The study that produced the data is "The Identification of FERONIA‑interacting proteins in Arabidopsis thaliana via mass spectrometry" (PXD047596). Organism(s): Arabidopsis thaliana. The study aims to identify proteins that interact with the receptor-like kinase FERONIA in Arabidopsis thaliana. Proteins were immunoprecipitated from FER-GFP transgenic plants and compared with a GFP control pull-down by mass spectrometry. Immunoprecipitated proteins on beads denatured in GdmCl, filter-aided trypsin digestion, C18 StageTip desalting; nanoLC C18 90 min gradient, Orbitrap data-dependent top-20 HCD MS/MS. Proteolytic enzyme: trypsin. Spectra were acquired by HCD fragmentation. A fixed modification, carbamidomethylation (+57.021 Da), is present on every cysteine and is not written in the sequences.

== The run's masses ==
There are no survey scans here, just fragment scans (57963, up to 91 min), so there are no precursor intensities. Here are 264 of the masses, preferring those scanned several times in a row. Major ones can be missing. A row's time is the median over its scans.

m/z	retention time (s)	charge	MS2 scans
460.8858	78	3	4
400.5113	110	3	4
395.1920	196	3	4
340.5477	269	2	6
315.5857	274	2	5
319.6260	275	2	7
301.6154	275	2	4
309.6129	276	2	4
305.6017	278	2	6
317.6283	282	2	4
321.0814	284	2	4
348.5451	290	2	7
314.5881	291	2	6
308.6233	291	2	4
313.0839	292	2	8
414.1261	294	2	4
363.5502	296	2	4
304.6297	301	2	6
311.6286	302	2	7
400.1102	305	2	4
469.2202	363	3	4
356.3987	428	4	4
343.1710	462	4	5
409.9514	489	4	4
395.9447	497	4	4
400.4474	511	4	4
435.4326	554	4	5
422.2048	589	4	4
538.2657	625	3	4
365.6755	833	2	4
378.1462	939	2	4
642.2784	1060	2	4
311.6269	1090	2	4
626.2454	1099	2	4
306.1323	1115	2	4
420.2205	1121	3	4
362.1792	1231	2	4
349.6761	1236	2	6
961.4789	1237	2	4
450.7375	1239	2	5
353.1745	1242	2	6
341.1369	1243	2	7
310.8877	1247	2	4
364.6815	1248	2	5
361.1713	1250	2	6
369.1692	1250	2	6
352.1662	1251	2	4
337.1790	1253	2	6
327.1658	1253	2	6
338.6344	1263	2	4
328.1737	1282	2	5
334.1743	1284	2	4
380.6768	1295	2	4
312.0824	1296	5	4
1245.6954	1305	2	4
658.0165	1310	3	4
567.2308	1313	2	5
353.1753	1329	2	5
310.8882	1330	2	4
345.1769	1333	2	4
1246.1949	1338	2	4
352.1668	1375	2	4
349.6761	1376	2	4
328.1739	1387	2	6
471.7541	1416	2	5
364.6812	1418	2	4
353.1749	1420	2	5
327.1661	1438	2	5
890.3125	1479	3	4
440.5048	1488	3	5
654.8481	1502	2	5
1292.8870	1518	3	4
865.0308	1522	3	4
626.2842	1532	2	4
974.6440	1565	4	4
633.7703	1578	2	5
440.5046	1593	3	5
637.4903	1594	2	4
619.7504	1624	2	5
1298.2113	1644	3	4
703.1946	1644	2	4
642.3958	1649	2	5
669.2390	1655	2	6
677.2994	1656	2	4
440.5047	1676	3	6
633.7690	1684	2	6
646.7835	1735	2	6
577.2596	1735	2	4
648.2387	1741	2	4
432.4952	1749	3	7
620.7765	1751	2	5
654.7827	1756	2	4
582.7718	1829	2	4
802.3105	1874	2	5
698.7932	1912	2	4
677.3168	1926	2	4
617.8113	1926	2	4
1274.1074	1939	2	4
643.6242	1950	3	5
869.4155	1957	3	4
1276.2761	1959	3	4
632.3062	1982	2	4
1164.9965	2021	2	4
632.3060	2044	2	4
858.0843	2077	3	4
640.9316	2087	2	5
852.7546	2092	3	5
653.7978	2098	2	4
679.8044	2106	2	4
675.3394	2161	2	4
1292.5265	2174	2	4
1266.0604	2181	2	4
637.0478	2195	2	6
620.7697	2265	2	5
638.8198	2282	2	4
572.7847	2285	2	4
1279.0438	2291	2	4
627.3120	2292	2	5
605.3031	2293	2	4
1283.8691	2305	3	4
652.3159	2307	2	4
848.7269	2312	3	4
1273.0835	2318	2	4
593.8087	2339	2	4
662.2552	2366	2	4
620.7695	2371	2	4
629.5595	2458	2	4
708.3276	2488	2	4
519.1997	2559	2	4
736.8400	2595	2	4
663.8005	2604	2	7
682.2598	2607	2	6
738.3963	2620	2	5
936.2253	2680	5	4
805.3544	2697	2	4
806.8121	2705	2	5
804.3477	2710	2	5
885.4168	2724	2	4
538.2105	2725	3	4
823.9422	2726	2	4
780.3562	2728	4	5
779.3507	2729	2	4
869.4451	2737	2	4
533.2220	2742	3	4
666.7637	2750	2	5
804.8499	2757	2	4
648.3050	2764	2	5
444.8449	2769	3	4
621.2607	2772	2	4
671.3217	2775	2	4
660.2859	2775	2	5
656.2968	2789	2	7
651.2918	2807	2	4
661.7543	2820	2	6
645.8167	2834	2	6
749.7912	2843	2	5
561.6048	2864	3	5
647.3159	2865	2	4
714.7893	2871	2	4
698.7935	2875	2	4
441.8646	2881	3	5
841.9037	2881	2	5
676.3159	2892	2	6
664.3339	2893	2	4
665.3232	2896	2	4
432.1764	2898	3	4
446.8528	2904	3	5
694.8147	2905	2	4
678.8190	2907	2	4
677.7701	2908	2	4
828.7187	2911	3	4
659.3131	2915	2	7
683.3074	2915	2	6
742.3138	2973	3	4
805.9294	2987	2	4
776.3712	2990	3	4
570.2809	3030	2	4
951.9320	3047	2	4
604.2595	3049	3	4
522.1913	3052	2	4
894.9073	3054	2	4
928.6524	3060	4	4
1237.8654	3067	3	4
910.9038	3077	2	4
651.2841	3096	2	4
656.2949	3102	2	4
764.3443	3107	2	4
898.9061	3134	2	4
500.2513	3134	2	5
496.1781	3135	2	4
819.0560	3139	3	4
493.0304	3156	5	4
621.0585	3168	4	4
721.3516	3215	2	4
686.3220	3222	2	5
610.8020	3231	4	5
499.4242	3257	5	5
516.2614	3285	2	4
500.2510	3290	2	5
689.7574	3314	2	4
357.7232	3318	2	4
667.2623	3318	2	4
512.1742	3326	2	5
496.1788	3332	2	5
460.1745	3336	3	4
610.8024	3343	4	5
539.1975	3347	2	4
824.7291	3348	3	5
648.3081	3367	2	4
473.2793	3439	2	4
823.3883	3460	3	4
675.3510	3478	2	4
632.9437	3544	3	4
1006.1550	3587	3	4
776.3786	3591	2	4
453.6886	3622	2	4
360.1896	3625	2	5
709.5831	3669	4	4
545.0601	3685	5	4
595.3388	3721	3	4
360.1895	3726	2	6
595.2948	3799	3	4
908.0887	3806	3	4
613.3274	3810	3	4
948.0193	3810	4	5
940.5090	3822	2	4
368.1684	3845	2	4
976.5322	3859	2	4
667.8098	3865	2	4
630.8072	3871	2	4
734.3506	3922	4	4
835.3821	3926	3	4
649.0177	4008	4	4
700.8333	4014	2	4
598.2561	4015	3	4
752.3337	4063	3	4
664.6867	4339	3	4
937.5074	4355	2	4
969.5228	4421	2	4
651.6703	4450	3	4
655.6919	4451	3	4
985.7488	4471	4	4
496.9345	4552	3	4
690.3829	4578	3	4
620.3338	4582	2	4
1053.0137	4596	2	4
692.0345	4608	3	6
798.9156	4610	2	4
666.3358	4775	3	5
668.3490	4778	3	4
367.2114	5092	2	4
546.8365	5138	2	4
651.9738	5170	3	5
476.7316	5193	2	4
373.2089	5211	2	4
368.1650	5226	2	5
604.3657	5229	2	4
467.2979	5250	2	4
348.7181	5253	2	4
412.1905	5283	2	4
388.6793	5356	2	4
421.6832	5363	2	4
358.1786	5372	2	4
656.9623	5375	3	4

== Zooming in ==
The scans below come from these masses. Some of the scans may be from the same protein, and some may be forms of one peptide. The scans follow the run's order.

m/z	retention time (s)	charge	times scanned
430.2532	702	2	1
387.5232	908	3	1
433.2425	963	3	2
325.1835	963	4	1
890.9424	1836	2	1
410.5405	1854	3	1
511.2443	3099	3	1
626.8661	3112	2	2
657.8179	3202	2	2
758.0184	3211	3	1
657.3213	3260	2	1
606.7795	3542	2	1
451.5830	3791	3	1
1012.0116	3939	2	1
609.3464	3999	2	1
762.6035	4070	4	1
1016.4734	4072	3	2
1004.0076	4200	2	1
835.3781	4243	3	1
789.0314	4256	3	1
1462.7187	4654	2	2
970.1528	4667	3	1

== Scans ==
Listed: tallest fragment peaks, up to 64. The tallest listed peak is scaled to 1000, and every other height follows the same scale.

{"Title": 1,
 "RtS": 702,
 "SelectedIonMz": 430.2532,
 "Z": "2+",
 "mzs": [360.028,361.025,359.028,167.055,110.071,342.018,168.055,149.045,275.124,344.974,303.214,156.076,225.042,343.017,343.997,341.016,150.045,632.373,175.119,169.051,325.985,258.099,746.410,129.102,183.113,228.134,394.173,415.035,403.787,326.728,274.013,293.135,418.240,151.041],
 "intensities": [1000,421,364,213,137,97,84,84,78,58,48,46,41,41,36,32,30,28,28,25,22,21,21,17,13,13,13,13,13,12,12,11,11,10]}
Candidates:
#1 LNTIDKR | 90%
Source protein: 3-oxoacyl-[acyl-carrier-protein] synthase I, chloroplastic (KAS1, P52410)
Peak labels: 303.214 = y2 | 632.373 = y5 | 175.119 = y1 | 746.410 = y6 | 228.134 = b2 | 418.240 = y3

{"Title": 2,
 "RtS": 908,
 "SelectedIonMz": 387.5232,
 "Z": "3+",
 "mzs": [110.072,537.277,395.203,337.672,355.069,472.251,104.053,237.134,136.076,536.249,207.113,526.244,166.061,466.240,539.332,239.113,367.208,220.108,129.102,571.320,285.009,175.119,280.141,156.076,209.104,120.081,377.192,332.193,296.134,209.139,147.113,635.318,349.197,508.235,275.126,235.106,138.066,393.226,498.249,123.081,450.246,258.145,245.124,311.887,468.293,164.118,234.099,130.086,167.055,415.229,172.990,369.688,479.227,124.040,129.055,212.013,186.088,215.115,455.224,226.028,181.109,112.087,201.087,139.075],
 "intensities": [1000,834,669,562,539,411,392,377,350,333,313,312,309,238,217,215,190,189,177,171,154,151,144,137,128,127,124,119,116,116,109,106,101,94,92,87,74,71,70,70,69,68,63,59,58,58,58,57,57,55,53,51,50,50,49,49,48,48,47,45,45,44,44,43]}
Candidates:
#1 HTGVMVGM[Oxidation]GQK | 99%
Source protein: Actin-7 (ACT7, P53492) (or a close relative)
Peak labels: 110.072 = H immonium | 395.203 = b4 | 472.251 = y5-CH4SO | 104.053 = M immonium | 536.249 = y5 | 526.244 = b5 | 239.113 = b2 | 367.208 = a4 | 129.102 = y1-H2O | 571.320 = y6-CH4SO | 377.192 = b4-H2O | 332.193 = y3 | 296.134 = b3 | 147.113 = y1 | 635.318 = y6 | 508.235 = b5-H2O | 498.249 = a5 | 258.145 = y2-NH3 | 130.086 = y1-NH3 | 415.229 = y4-CH4SO | 479.227 = y4

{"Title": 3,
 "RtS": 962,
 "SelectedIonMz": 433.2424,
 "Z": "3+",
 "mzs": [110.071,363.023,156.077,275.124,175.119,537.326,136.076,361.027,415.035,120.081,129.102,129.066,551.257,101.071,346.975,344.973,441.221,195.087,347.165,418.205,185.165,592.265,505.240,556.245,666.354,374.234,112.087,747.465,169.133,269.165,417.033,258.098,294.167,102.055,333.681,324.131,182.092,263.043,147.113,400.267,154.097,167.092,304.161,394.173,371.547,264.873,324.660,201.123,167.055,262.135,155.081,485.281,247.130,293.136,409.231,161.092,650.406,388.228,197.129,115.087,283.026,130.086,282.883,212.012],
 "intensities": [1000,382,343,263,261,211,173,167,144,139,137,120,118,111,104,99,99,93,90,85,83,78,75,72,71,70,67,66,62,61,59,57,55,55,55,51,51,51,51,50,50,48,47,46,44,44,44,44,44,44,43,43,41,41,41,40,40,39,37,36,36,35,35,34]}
Candidates:
#1 GAGHEVPLHRPK | 99%
Source protein: Serine carboxypeptidase-like 29 (SCPL29, Q949Q7)
Peak labels: 110.071 = H immonium | 537.326 = y4 | 129.102 = y1-H2O | 129.066 = b2 | 551.257 = b6 | 101.071 = a2 | 374.234 = y6++ | 112.087 = R-NH3 immonium | 747.465 = y6 | 269.165 = y4++ | 102.055 = E immonium | 324.131 = int(GHE) | 147.113 = y1 | 400.267 = y3 | 371.547 = y9+++ | 324.660 = b7++ | 650.406 = y5 | 130.086 = y1-NH3

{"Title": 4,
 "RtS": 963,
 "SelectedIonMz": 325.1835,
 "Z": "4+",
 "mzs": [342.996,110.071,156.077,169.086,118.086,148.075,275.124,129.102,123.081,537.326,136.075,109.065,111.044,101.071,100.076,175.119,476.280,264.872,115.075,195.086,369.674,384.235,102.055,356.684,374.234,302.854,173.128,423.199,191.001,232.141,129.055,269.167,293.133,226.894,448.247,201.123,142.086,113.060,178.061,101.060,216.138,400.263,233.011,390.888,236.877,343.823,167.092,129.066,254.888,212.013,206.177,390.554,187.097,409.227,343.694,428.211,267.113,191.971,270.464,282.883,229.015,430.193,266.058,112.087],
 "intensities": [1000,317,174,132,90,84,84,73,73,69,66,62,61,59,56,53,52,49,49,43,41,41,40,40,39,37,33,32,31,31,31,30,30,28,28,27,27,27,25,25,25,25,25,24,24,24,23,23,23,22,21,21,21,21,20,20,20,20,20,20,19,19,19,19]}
The same neutral mass as scan 3, in a different charge state and at about the same time. The peaks in common include scan 3's b2, y3, y4, y4++ and y6++.
Candidates:
#1 GAGHEVPLHRPK | 90%
Source protein: Serine carboxypeptidase-like 29 (SCPL29, Q949Q7)
Peak labels: 110.071 = H immonium | 129.102 = y1-H2O | 537.326 = y4 | 101.071 = a2 | 102.055 = E immonium | 374.234 = y6++ | 269.167 = y4++ | 400.263 = y3 | 390.888 = y10+++ 13C | 129.066 = b2 | 390.554 = y10+++ | 112.087 = R-NH3 immonium

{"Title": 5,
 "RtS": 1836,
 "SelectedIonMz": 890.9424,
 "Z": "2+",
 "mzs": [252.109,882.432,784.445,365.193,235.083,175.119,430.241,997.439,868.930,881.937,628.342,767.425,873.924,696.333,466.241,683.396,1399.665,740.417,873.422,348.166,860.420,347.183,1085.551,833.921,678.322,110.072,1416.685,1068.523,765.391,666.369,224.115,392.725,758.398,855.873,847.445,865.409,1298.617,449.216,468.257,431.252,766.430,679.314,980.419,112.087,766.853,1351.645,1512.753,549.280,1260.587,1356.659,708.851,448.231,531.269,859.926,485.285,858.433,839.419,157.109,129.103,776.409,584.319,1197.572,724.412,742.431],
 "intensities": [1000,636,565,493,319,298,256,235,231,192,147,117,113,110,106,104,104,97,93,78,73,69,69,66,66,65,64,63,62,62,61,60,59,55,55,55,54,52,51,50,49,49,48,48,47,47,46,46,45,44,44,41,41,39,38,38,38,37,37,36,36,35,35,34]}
Candidates:
#1 NHITTEWDTPRPSAR | 99%
Source protein: Glycolate oxidase 1 (GLO1, Q9LRR9)
Peak labels: 252.109 = b2 | 882.432 = p-NH3++ | 784.445 = y7 | 365.193 = b3 | 235.083 = b2-NH3 | 175.119 = y1 | 430.241 = y4 | 997.439 = b8 | 881.937 = p-H2O++ | 696.333 = b6 | 466.241 = b4 | 683.396 = y6 | 1399.665 = y12-NH3 | 348.166 = b3-NH3 | 347.183 = b3-H2O | 1085.551 = y9 | 833.921 = y14++ | 678.322 = b6-H2O | 110.072 = H immonium | 1416.685 = y12 | 1068.523 = y9-NH3 | 765.391 = y13++ | 666.369 = y6-NH3 | 224.115 = a2 | 392.725 = y7++ | 1298.617 = y11-NH3 | 449.216 = b4-NH3 | 766.430 = y7-H2O | 980.419 = b8-NH3 | 112.087 = R-NH3 immonium | 1351.645 = b11 | 1512.753 = y13-NH3 | 549.280 = b5-H2O | 708.851 = y12++ | 448.231 = b4-H2O | 157.109 = y1-H2O | 1197.572 = y10-NH3

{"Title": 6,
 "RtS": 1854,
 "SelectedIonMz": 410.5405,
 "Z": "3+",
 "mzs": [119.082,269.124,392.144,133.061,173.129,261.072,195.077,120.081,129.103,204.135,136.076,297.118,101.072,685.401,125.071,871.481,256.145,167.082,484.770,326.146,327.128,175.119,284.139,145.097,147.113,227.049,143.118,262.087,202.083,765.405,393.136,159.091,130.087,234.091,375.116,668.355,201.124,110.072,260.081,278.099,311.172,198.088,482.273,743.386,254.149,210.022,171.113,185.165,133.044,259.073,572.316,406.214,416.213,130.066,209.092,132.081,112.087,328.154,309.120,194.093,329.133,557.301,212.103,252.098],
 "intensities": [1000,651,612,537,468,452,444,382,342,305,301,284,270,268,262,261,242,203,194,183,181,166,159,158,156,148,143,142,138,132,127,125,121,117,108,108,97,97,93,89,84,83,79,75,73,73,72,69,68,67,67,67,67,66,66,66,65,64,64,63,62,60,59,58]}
Candidates:
#1 TCPWLRPDGK | 99%
Source protein: S-adenosylmethionine synthase 4 (METK4, Q9LUT2) (or a close relative)
Peak labels: 129.103 = y1-H2O | 204.135 = y2 | 685.401 = y6 | 871.481 = y7 | 484.770 = y8++ | 147.113 = y1 | 262.087 = b2 | 159.091 = W immonium | 130.087 = y1-NH3 | 234.091 = a2 | 133.044 = C(cam) immonium | 572.316 = y5 | 416.213 = y4 | 112.087 = R-NH3 immonium

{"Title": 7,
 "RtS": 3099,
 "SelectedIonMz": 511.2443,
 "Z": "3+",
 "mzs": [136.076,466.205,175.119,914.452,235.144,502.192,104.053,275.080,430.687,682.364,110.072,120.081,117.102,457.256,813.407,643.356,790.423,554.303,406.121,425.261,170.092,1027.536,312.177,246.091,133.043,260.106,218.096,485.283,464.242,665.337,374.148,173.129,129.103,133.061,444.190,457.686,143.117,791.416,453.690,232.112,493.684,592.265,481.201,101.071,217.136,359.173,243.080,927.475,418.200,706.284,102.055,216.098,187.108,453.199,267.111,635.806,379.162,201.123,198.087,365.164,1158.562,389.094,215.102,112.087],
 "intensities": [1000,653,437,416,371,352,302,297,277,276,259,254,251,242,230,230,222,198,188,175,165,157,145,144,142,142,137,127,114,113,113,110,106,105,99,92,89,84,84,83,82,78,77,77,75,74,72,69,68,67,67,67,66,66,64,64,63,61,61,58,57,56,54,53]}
Candidates:
#1 VCNMLTMQELHR | 99%
Source protein: Protochlorophyllide reductase C, chloroplastic (PORC, O48741)
Peak labels: 175.119 = y1 | 914.452 = y7 | 104.053 = M immonium | 682.364 = y5 | 110.072 = H immonium | 813.407 = y6 | 554.303 = y4 | 406.121 = int(CNM) | 425.261 = y3 | 1027.536 = y8 | 312.177 = y2 | 133.043 = C(cam) immonium | 260.106 = b2 | 665.337 = y5-NH3 | 374.148 = b3 | 232.112 = a2 | 101.071 = Q immonium | 359.173 = int(NML) | 102.055 = E immonium | 112.087 = R-NH3 immonium

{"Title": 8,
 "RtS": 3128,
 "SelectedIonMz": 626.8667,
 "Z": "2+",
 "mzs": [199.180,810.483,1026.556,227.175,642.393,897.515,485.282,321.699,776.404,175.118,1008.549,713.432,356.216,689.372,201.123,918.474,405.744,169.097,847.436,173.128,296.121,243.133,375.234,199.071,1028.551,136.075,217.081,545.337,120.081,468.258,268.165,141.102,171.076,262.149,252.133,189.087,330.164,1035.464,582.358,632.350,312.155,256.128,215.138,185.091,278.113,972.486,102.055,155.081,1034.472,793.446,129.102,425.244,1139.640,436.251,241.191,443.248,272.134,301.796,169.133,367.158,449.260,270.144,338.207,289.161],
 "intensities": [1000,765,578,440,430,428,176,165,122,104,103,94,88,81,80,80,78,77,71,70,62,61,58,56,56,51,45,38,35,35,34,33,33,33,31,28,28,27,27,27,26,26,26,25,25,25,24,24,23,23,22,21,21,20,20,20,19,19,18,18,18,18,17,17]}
Candidates:
#1 LIESPAPGIISR | 99%
Source protein: ATP synthase subunit alpha, chloroplastic (atpA, P56757)
Peak labels: 199.180 = a2 | 810.483 = y8 | 1026.556 = y10 | 227.175 = b2 | 642.393 = y6 | 897.515 = y9 | 321.699 = y6++ | 175.118 = y1 | 1008.549 = y10-H2O | 713.432 = y7 | 356.216 = b3 | 201.123 = int(IS) | 405.744 = y8++ | 169.097 = int(PA) | 173.128 = int(IS-CO) | 243.133 = int(IE) | 375.234 = y3 | 199.071 = int(ES-H2O) | 217.081 = int(ES) | 545.337 = y5 | 268.165 = int(PGI) | 141.102 = int(PA-CO) | 262.149 = y2 | 189.087 = int(ES-CO) | 330.164 = int(IES) | 312.155 = int(IES-H2O) | 256.128 = int(SPA) | 215.138 = int(IE-CO) | 185.091 = int(SP) | 102.055 = E immonium | 155.081 = int(PG) | 1139.640 = y11 | 436.251 = int(PAPGI) | 443.248 = b4 | 449.260 = y9++ | 338.207 = b3-H2O

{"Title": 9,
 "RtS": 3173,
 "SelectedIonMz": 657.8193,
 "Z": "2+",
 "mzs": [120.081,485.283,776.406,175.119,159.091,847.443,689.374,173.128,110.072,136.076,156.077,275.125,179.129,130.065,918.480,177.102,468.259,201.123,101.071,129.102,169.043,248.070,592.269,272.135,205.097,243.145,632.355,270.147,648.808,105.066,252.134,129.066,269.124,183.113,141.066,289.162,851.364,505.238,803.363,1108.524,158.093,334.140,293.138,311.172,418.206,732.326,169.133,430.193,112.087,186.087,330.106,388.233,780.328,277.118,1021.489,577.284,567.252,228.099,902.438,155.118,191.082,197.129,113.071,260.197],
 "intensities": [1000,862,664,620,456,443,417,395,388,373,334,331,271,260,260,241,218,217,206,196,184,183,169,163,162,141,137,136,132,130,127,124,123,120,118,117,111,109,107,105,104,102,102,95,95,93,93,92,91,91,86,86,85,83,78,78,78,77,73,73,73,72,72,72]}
Candidates: no peptide assigned

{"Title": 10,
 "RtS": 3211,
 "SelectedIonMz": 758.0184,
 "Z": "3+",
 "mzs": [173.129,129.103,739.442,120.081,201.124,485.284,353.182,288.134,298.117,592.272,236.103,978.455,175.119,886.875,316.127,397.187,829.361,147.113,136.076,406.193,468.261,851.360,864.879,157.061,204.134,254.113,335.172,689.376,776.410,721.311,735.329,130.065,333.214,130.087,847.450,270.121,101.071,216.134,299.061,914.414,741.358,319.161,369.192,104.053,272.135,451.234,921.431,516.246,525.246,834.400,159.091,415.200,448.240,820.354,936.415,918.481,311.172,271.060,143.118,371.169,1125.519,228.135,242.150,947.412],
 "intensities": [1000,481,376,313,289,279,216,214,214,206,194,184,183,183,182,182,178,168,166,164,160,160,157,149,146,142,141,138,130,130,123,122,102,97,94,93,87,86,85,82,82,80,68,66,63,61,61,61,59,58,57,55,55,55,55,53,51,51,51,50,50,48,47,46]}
Candidates:
#1 TVDSSKPSGSNSFGSIEWSDGK | 99%
Source protein: Subtilisin-like protease SBT1.7 (SBT1.7, O65351)
Peak labels: 173.129 = a2 | 129.103 = y1-H2O | 120.081 = F immonium | 201.124 = b2 | 592.272 = y5 | 978.455 = y9 | 147.113 = y1 | 406.193 = y4 | 204.134 = y2 | 721.311 = y6 | 130.087 = y1-NH3 | 319.161 = y3 | 921.431 = y8 | 516.246 = int(SIEW) | 834.400 = y7 | 159.091 = W immonium | 1125.519 = y10

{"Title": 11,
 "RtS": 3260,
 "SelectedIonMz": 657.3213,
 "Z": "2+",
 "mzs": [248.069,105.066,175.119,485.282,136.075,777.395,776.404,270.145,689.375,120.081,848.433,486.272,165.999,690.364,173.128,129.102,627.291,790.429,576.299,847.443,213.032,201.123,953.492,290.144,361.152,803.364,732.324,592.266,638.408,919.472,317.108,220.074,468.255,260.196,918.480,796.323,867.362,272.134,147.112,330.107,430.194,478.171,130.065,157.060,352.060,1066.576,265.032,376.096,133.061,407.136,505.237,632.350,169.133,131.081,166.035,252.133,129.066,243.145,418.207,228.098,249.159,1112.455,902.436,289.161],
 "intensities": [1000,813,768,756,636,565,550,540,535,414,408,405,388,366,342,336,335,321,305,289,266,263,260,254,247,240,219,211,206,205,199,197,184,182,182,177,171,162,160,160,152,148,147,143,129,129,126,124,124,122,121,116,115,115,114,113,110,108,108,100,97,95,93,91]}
Candidates:
#1 SCLYTISNDIK | 99%
Source protein: Large ribosomal subunit protein bL20c (rpl20, P56794)
Peak labels: 248.069 = b2 | 136.075 = Y immonium | 689.375 = y6 | 129.102 = y1-H2O | 790.429 = y7 | 576.299 = y5 | 953.492 = y8 | 361.152 = b3 | 317.108 = int(SND) | 220.074 = a2 | 260.196 = y2 | 147.112 = y1 | 430.194 = int(ISND) | 1066.576 = y9

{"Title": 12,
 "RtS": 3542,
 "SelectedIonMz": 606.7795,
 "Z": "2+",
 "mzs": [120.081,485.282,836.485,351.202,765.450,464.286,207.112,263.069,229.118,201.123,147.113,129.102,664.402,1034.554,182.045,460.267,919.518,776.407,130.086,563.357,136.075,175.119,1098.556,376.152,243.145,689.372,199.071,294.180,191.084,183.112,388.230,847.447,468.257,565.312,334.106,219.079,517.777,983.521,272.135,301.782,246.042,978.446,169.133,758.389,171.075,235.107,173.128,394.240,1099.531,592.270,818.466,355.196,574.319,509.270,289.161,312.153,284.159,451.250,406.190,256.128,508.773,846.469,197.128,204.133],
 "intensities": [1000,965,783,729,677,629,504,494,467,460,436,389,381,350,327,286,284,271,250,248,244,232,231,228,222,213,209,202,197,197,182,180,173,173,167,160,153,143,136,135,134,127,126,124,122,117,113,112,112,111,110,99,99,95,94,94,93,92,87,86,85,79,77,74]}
Relative to scan 10, this peptide measures about 1059.49 Da lighter. Shared peaks include scan 10's y1, y2, y4, y5 and y9.
Candidates:
#1 SFGSIEWSDGK | 70%
Source protein: Subtilisin-like protease SBT1.7 (SBT1.7, O65351), if the peptide is right
Peak labels: 120.081 = F immonium | 207.112 = a2 | 147.113 = y1 | 129.102 = y1-H2O | 130.086 = y1-NH3 | 978.446 = y9 | 235.107 = b2 | 592.270 = y5 | 406.190 = y4 | 204.133 = y2

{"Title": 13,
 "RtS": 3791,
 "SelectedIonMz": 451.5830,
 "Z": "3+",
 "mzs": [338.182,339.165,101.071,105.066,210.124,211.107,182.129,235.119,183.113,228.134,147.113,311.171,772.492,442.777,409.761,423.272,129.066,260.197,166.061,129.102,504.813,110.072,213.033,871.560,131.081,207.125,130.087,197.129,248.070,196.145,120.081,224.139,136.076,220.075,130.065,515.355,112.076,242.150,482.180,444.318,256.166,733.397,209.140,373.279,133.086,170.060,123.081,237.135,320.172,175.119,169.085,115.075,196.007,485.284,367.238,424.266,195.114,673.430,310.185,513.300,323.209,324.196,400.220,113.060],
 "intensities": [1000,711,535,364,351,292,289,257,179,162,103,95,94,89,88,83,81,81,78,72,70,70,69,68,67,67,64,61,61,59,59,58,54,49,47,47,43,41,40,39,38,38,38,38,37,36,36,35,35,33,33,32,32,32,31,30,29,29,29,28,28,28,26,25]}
Candidates:
#1 SCPHVSGLAALLK | 90%
Source protein: Subtilisin-like protease SBT1.7 (SBT1.7, O65351)
Peak labels: 147.113 = y1 | 772.492 = y8 | 260.197 = y2 | 129.102 = y1-H2O | 504.813 = y10++ | 110.072 = H immonium | 871.560 = y9 | 130.087 = y1-NH3 | 248.070 = b2 | 220.075 = a2 | 515.355 = y5 | 482.180 = b4 | 444.318 = y4 | 373.279 = y3

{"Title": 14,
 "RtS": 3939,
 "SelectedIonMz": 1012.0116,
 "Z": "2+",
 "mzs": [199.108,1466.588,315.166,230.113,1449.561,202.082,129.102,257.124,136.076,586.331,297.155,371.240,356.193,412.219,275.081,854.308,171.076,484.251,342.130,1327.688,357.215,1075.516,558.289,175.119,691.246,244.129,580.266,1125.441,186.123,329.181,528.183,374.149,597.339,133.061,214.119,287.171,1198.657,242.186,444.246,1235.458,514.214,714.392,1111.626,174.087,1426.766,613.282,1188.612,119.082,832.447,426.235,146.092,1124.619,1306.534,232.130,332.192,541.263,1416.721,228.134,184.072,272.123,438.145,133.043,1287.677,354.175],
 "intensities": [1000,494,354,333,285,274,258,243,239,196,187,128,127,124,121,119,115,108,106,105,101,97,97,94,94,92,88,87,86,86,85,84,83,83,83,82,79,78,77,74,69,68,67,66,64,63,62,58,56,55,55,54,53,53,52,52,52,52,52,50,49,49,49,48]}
Candidates:
#1 TQVTIEYINESGAM[Oxidation]VPVR | 90%
Source protein: S-adenosylmethionine synthase 4 (METK4, Q9LUT2)
Peak labels: 230.113 = b2 | 136.076 = Y immonium | 371.240 = y3 | 412.219 = b4-H2O | 1075.516 = y10 | 175.119 = y1 | 329.181 = b3 | 1188.612 = y11 | 1287.677 = y12-CH4SO

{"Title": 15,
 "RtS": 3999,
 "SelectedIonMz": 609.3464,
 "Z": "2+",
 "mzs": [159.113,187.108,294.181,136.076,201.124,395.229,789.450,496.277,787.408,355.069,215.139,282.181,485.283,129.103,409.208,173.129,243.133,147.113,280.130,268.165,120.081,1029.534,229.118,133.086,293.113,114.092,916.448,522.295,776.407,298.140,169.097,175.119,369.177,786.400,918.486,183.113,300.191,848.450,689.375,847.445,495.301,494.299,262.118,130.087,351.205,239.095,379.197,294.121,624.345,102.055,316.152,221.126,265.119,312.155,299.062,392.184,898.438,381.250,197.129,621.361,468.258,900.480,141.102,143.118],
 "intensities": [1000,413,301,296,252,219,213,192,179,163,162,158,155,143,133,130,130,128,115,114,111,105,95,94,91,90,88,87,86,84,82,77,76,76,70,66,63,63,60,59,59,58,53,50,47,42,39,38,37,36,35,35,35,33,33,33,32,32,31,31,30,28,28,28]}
Candidates:
#1 ISVEPAVLN[Deamidated]FK | 99%
Source protein: Subtilisin-like protease SBT1.7 (SBT1.7, O65351)
Peak labels: 294.181 = y2 | 201.124 = b2 | 395.229 = y7++ | 789.450 = y7 | 496.277 = int(PAVLN[Deamidated]) | 282.181 = b3-H2O | 129.103 = y1-H2O | 409.208 = y3 | 173.129 = a2 | 147.113 = y1 | 280.130 = int(EPA-H2O) | 268.165 = int(PAV) | 120.081 = F immonium | 522.295 = y4 | 298.140 = int(EPA) | 918.486 = y8 | 183.113 = b2-H2O | 300.191 = b3 | 130.087 = y1-NH3 | 102.055 = E immonium | 316.152 = int(SVE) | 392.184 = y3-NH3 | 381.250 = int(PAVL) | 621.361 = y5 | 900.480 = y8-H2O

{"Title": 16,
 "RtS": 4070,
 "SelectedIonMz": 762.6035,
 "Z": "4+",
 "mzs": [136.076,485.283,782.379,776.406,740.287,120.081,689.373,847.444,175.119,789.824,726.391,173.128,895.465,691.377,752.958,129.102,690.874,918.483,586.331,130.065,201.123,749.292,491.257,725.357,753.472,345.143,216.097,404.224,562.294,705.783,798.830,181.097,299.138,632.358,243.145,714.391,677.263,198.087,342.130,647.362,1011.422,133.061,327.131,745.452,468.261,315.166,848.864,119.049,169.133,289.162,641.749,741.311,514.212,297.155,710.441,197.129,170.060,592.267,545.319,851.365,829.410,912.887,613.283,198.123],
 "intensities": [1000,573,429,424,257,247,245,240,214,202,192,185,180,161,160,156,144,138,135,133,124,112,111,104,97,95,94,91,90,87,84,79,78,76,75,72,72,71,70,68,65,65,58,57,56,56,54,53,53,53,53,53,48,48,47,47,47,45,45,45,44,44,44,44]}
Candidates:
#1 DDDGHGTHTSSTAAGSVVEGASLLGYASGTAR | 90%
Source protein: Subtilisin-like protease SBT1.7 (SBT1.7, O65351)
Peak labels: 136.076 = Y immonium | 782.379 = y8 | 740.287 = b16-H2O++ | 175.119 = y1 | 789.824 = b17-H2O++ | 173.128 = int(SL-CO) | 895.465 = y9 | 201.123 = int(SL) | 749.292 = b16++ | 491.257 = y5 | 725.357 = y7 | 345.143 = int(EGAS) | 216.097 = int(AGS) | 404.224 = y4 | 562.294 = y6 | 705.783 = b15++ | 798.830 = b17++ | 677.263 = b14++ | 198.087 = int(AGS-H2O) | 1011.422 = b22-H2O++ | 315.166 = int(AGSV) | 641.749 = b13++ | 912.887 = b19++

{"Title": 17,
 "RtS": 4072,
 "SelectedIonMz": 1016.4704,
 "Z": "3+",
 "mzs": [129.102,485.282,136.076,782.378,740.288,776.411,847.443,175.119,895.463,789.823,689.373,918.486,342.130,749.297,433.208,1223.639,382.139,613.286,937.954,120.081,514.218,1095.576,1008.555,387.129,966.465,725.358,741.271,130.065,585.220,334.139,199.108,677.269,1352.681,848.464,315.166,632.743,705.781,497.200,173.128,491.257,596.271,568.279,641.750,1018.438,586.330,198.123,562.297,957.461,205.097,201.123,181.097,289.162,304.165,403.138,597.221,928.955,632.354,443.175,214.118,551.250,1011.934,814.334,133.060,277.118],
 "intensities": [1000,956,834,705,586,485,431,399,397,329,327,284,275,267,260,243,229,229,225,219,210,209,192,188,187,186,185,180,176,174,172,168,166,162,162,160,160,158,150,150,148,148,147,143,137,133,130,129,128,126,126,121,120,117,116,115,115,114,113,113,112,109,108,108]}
The same neutral mass as scan 16, at another charge and at about the same time. The peaks in common include that scan's b15++, b16++, y1, y5, y6, y7, y8 and y9.
Candidates:
#1 DDDGHGTHTSSTAAGSVVEGASLLGYASGTAR | 90%
Source protein: Subtilisin-like protease SBT1.7 (SBT1.7, O65351)
Peak labels: 136.076 = Y immonium | 782.378 = y8 | 740.288 = b16-H2O++ | 175.119 = y1 | 895.463 = y9 | 789.823 = b17-H2O++ | 749.297 = b16++ | 1223.639 = y13 | 1095.576 = y11 | 1008.555 = y10 | 725.358 = y7 | 677.269 = b14++ | 1352.681 = y14 | 315.166 = int(AGSV) | 632.743 = b13-H2O++ | 705.781 = b15++ | 491.257 = y5 | 641.750 = b13++ | 562.297 = y6 | 597.221 = b12-H2O++

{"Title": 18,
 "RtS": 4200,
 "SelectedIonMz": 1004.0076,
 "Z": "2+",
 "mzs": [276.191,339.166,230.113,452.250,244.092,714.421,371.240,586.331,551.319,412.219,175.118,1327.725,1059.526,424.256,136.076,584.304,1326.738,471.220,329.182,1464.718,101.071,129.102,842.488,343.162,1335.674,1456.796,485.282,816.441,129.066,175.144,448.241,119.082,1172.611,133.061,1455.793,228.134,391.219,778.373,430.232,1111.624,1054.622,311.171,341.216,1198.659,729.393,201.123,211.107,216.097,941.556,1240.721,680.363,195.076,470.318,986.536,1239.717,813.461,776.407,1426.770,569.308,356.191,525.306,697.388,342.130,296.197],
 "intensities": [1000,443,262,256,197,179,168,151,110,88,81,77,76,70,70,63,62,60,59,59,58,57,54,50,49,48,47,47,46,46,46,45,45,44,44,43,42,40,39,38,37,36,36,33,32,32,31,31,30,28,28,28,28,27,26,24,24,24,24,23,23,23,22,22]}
Against scan 14, the neutral mass is about 16.01 Da lighter. Recurring here: that scan's b2, b3, y1 and y3. Moved by the same mass: that scan's y10 to 1059.526, y11 to 1172.611.
Candidates:
#1 TQVTIEYINESGAMVPVR | 90%
Source protein: S-adenosylmethionine synthase 4 (METK4, Q9LUT2)
Peak labels: 230.113 = b2 | 371.240 = y3 | 412.219 = b4-H2O | 175.118 = y1 | 1059.526 = y10 | 136.076 = Y immonium | 329.182 = b3 | 1464.718 = y13 | 101.071 = Q immonium | 1335.674 = y12 | 816.441 = y8 | 1172.611 = y11 | 430.232 = b4 | 311.171 = b3-H2O | 216.097 = int(SGA) | 525.306 = b5-H2O | 296.197 = int(VPV)

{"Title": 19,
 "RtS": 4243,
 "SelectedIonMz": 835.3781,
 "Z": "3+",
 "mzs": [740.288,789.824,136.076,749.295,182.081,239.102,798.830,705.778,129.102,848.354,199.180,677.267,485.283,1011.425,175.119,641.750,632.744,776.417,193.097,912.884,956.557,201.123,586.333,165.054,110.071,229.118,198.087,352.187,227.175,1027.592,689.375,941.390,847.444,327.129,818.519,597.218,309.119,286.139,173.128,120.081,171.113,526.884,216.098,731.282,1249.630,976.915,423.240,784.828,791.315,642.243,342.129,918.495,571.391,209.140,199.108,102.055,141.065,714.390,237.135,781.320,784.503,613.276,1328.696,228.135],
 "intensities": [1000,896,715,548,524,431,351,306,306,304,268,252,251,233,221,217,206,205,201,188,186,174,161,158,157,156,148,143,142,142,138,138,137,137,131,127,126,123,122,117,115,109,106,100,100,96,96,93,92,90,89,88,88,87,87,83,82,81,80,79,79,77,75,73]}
Against scan 16, this peptide measures about 543.27 Da lighter. Recurring here: that scan's b13++, b14++, b15++, b16++, b17++ and b19++. Shifted by that mass: that scan's y7 to 182.081 (y1 here), y8 to 239.102 (y2 here), y9 to 352.187 (y3 here).
Candidates:
#1 DDDGHGTHTSSTAAGSVVEGASLLGY | 90%
Source protein: Subtilisin-like protease SBT1.7 (SBT1.7, O65351)
Peak labels: 740.288 = b16-H2O++ | 789.824 = b17-H2O++ | 136.076 = Y immonium | 749.295 = b16++ | 182.081 = y1 | 239.102 = y2 | 798.830 = b17++ | 705.778 = b15++ | 199.180 = int(LL-CO) | 677.267 = b14++ | 1011.425 = b22-H2O++ | 641.750 = b13++ | 632.744 = b13-H2O++ | 912.884 = b19++ | 201.123 = int(SL) | 110.071 = H immonium | 229.118 = int(VE) | 198.087 = int(AGS-H2O) | 352.187 = y3 | 227.175 = int(LL) | 941.390 = b20++ | 286.139 = int(VEG) | 173.128 = int(SL-CO) | 171.113 = int(LG) | 216.098 = int(AGS) | 976.915 = b21++ | 102.055 = E immonium

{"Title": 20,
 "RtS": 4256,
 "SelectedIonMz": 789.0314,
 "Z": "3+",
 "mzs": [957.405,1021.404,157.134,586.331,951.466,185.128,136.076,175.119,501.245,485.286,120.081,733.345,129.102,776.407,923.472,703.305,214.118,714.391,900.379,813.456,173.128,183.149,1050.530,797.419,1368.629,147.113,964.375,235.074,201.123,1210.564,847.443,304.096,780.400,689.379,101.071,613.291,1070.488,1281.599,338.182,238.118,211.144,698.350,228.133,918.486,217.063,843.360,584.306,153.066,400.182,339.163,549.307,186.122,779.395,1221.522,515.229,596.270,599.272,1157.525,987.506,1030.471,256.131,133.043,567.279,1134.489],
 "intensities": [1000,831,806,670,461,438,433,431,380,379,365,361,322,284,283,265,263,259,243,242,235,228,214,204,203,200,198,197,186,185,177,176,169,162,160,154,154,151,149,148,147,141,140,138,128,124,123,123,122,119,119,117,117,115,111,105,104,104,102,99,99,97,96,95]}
Candidates:
#1 AIADNVNVLSM[Oxidation]SLGGGM[Oxidation]SDYYR | 99%
Source protein: Subtilisin-like protease SBT1.7 (SBT1.7, O65351)
Peak labels: 957.405 = y9-CH4SO | 1021.404 = y9 | 157.134 = a2 | 185.128 = b2 | 136.076 = Y immonium | 175.119 = y1 | 501.245 = y3 | 703.305 = y5 | 900.379 = y8-CH4SO | 797.419 = b8 | 964.375 = y8 | 1070.488 = y10-CH4SO | 338.182 = y2 | 698.350 = b7 | 228.133 = int(LGG) | 843.360 = y7-CH4SO | 584.306 = b6 | 400.182 = int(ADNV) | 1221.522 = y11 | 1157.525 = y11-CH4SO | 567.279 = b6-NH3 | 1134.489 = y10
Another precursor seems to contribute: LPSACVGDMVMATVK, charge 2, m/z 789.88; its peaks: 147.113 = y1 | 211.144 = b2 | 549.307 = y5 | 951.466 = y9 | 1030.471 = b10 | 1050.530 = y10 | 1210.564 = y11 | 1281.599 = y12 | 1368.629 = y13

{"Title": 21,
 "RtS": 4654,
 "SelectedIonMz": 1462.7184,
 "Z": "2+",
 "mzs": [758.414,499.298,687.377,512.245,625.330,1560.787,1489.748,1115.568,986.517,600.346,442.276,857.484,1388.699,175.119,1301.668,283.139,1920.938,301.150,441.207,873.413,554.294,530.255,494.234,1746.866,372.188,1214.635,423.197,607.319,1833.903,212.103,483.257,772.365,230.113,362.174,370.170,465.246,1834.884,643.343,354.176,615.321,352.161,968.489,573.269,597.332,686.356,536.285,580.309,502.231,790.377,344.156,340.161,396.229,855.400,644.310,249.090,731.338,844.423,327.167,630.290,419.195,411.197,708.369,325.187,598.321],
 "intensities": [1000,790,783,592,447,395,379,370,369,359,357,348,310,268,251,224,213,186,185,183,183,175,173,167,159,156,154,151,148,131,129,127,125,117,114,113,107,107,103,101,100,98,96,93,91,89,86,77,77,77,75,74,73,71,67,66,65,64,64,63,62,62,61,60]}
Candidates:
#1 AASAAGTIM[Oxidation]TLSSWATSSVEEVASTGPGIR | 99%
Source protein: Glycolate oxidase 1 (GLO1, Q9LRR9) (or a close relative)
Peak labels: 758.414 = y8 | 499.298 = y5 | 687.377 = y7 | 512.245 = b7-H2O | 625.330 = b8-H2O | 1560.787 = y16 | 1489.748 = y15 | 1115.568 = y11 | 986.517 = y10 | 600.346 = y6 | 442.276 = y4 | 857.484 = y9 | 1388.699 = y14 | 175.119 = y1 | 1301.668 = y13 | 283.139 = b4-H2O | 1920.938 = y19 | 301.150 = b4 | 873.413 = b10-H2O | 530.255 = b7 | 1746.866 = y17 | 372.188 = b5 | 1214.635 = y12 | 1833.903 = y18 | 212.103 = b3-H2O | 772.365 = b9-H2O | 230.113 = b3 | 362.174 = int(TIM[Oxidation]) | 643.343 = b8 | 354.176 = b5-H2O | 790.377 = b9 | 249.090 = int(M[Oxidation]T) | 419.195 = int(GTIM[Oxidation]) | 411.197 = b6-H2O | 325.187 = int(GPGI)

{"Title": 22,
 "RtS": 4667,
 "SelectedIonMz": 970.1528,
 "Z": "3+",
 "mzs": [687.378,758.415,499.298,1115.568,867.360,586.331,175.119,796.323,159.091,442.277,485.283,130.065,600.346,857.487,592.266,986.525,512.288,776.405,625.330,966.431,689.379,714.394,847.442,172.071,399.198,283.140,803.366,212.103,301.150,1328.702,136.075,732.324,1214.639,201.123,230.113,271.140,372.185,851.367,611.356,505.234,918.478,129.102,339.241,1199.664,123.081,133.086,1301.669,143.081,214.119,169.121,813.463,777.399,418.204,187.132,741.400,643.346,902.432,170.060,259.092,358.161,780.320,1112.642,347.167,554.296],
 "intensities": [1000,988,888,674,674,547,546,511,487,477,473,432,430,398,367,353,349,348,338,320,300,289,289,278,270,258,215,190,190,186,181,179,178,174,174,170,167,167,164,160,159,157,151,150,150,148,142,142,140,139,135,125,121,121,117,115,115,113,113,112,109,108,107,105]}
Against scan 21, the neutral mass is about 15.99 Da lighter. Recurring here: that scan's y6, y7, y8, y9, y10, y11, y12 and y13.
Candidates:
#1 AASAAGTIMTLSSWATSSVEEVASTGPGIR | 99%
Source protein: Glycolate oxidase 1 (GLO1, Q9LRR9) (or a close relative)
Peak labels: 687.378 = y7 | 758.415 = y8 | 499.298 = y5 | 1115.568 = y11 | 175.119 = y1 | 159.091 = W immonium | 442.277 = y4 | 600.346 = y6 | 857.487 = y9 | 986.525 = y10 | 625.330 = b8-H2O | 283.140 = b4-H2O | 212.103 = b3-H2O | 301.150 = b4 | 1214.639 = y12 | 201.123 = int(LS) | 230.113 = b3 | 372.185 = b5 | 1301.669 = y13 | 143.081 = b2 | 643.346 = b8 | 259.092 = int(EE) | 358.161 = int(VEE)

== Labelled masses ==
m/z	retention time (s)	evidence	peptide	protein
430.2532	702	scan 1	LNTIDKR	KAS1
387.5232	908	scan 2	HTGVMVGM[Oxidation]GQK	ACT7 (or a close relative)
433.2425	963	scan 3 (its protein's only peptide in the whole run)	GAGHEVPLHRPK	SCPL29 (rests on one peptide)
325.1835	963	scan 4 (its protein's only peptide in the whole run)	GAGHEVPLHRPK	SCPL29 (rests on one peptide)
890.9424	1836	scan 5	NHITTEWDTPRPSAR	GLO1
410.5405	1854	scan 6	TCPWLRPDGK	METK4 (or a close relative)
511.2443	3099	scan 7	VCNMLTMQELHR	PORC
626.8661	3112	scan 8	LIESPAPGIISR	atpA
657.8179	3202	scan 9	not assigned	-
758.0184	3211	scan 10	TVDSSKPSGSNSFGSIEWSDGK	SBT1.7
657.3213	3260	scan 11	SCLYTISNDIK	rpl20
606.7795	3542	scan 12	SFGSIEWSDGK (uncertain)	SBT1.7, if the peptide is right
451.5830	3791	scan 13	SCPHVSGLAALLK	SBT1.7
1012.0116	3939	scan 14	TQVTIEYINESGAM[Oxidation]VPVR	METK4
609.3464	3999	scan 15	ISVEPAVLN[Deamidated]FK	SBT1.7
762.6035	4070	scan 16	DDDGHGTHTSSTAAGSVVEGASLLGYASGTAR	SBT1.7
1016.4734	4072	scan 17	DDDGHGTHTSSTAAGSVVEGASLLGYASGTAR	SBT1.7
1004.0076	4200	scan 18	TQVTIEYINESGAMVPVR	METK4
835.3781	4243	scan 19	DDDGHGTHTSSTAAGSVVEGASLLGY	SBT1.7
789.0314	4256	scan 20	AIADNVNVLSM[Oxidation]SLGGGM[Oxidation]SDYYR	SBT1.7
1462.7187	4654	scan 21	AASAAGTIM[Oxidation]TLSSWATSSVEEVASTGPGIR	GLO1 (or a close relative)
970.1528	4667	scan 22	AASAAGTIMTLSSWATSSVEEVASTGPGIR	GLO1 (or a close relative)

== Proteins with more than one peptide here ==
- Scans 5, 21 and 22: 2 peptides of Glycolate oxidase 1 (GLO1, Q9LRR9). These scans cover residues 95-124 and 352-366 of its 367 residues. 1 of the peptides could also come from a close relative.
- Scans 6, 14 and 18: 2 peptides of S-adenosylmethionine synthase 4 (METK4, Q9LUT2). These scans cover residues 160-187 of its 393 residues. 1 of the peptides could also come from a close relative.
- Scans 10, 13, 15, 16, 17, 19 and 20: 6 peptides of Subtilisin-like protease SBT1.7 (SBT1.7, O65351). These scans cover residues 208-239, 270-291, 544-556, 701-711 and 724-745 of its 757 residues. Scan 12 may belong here too.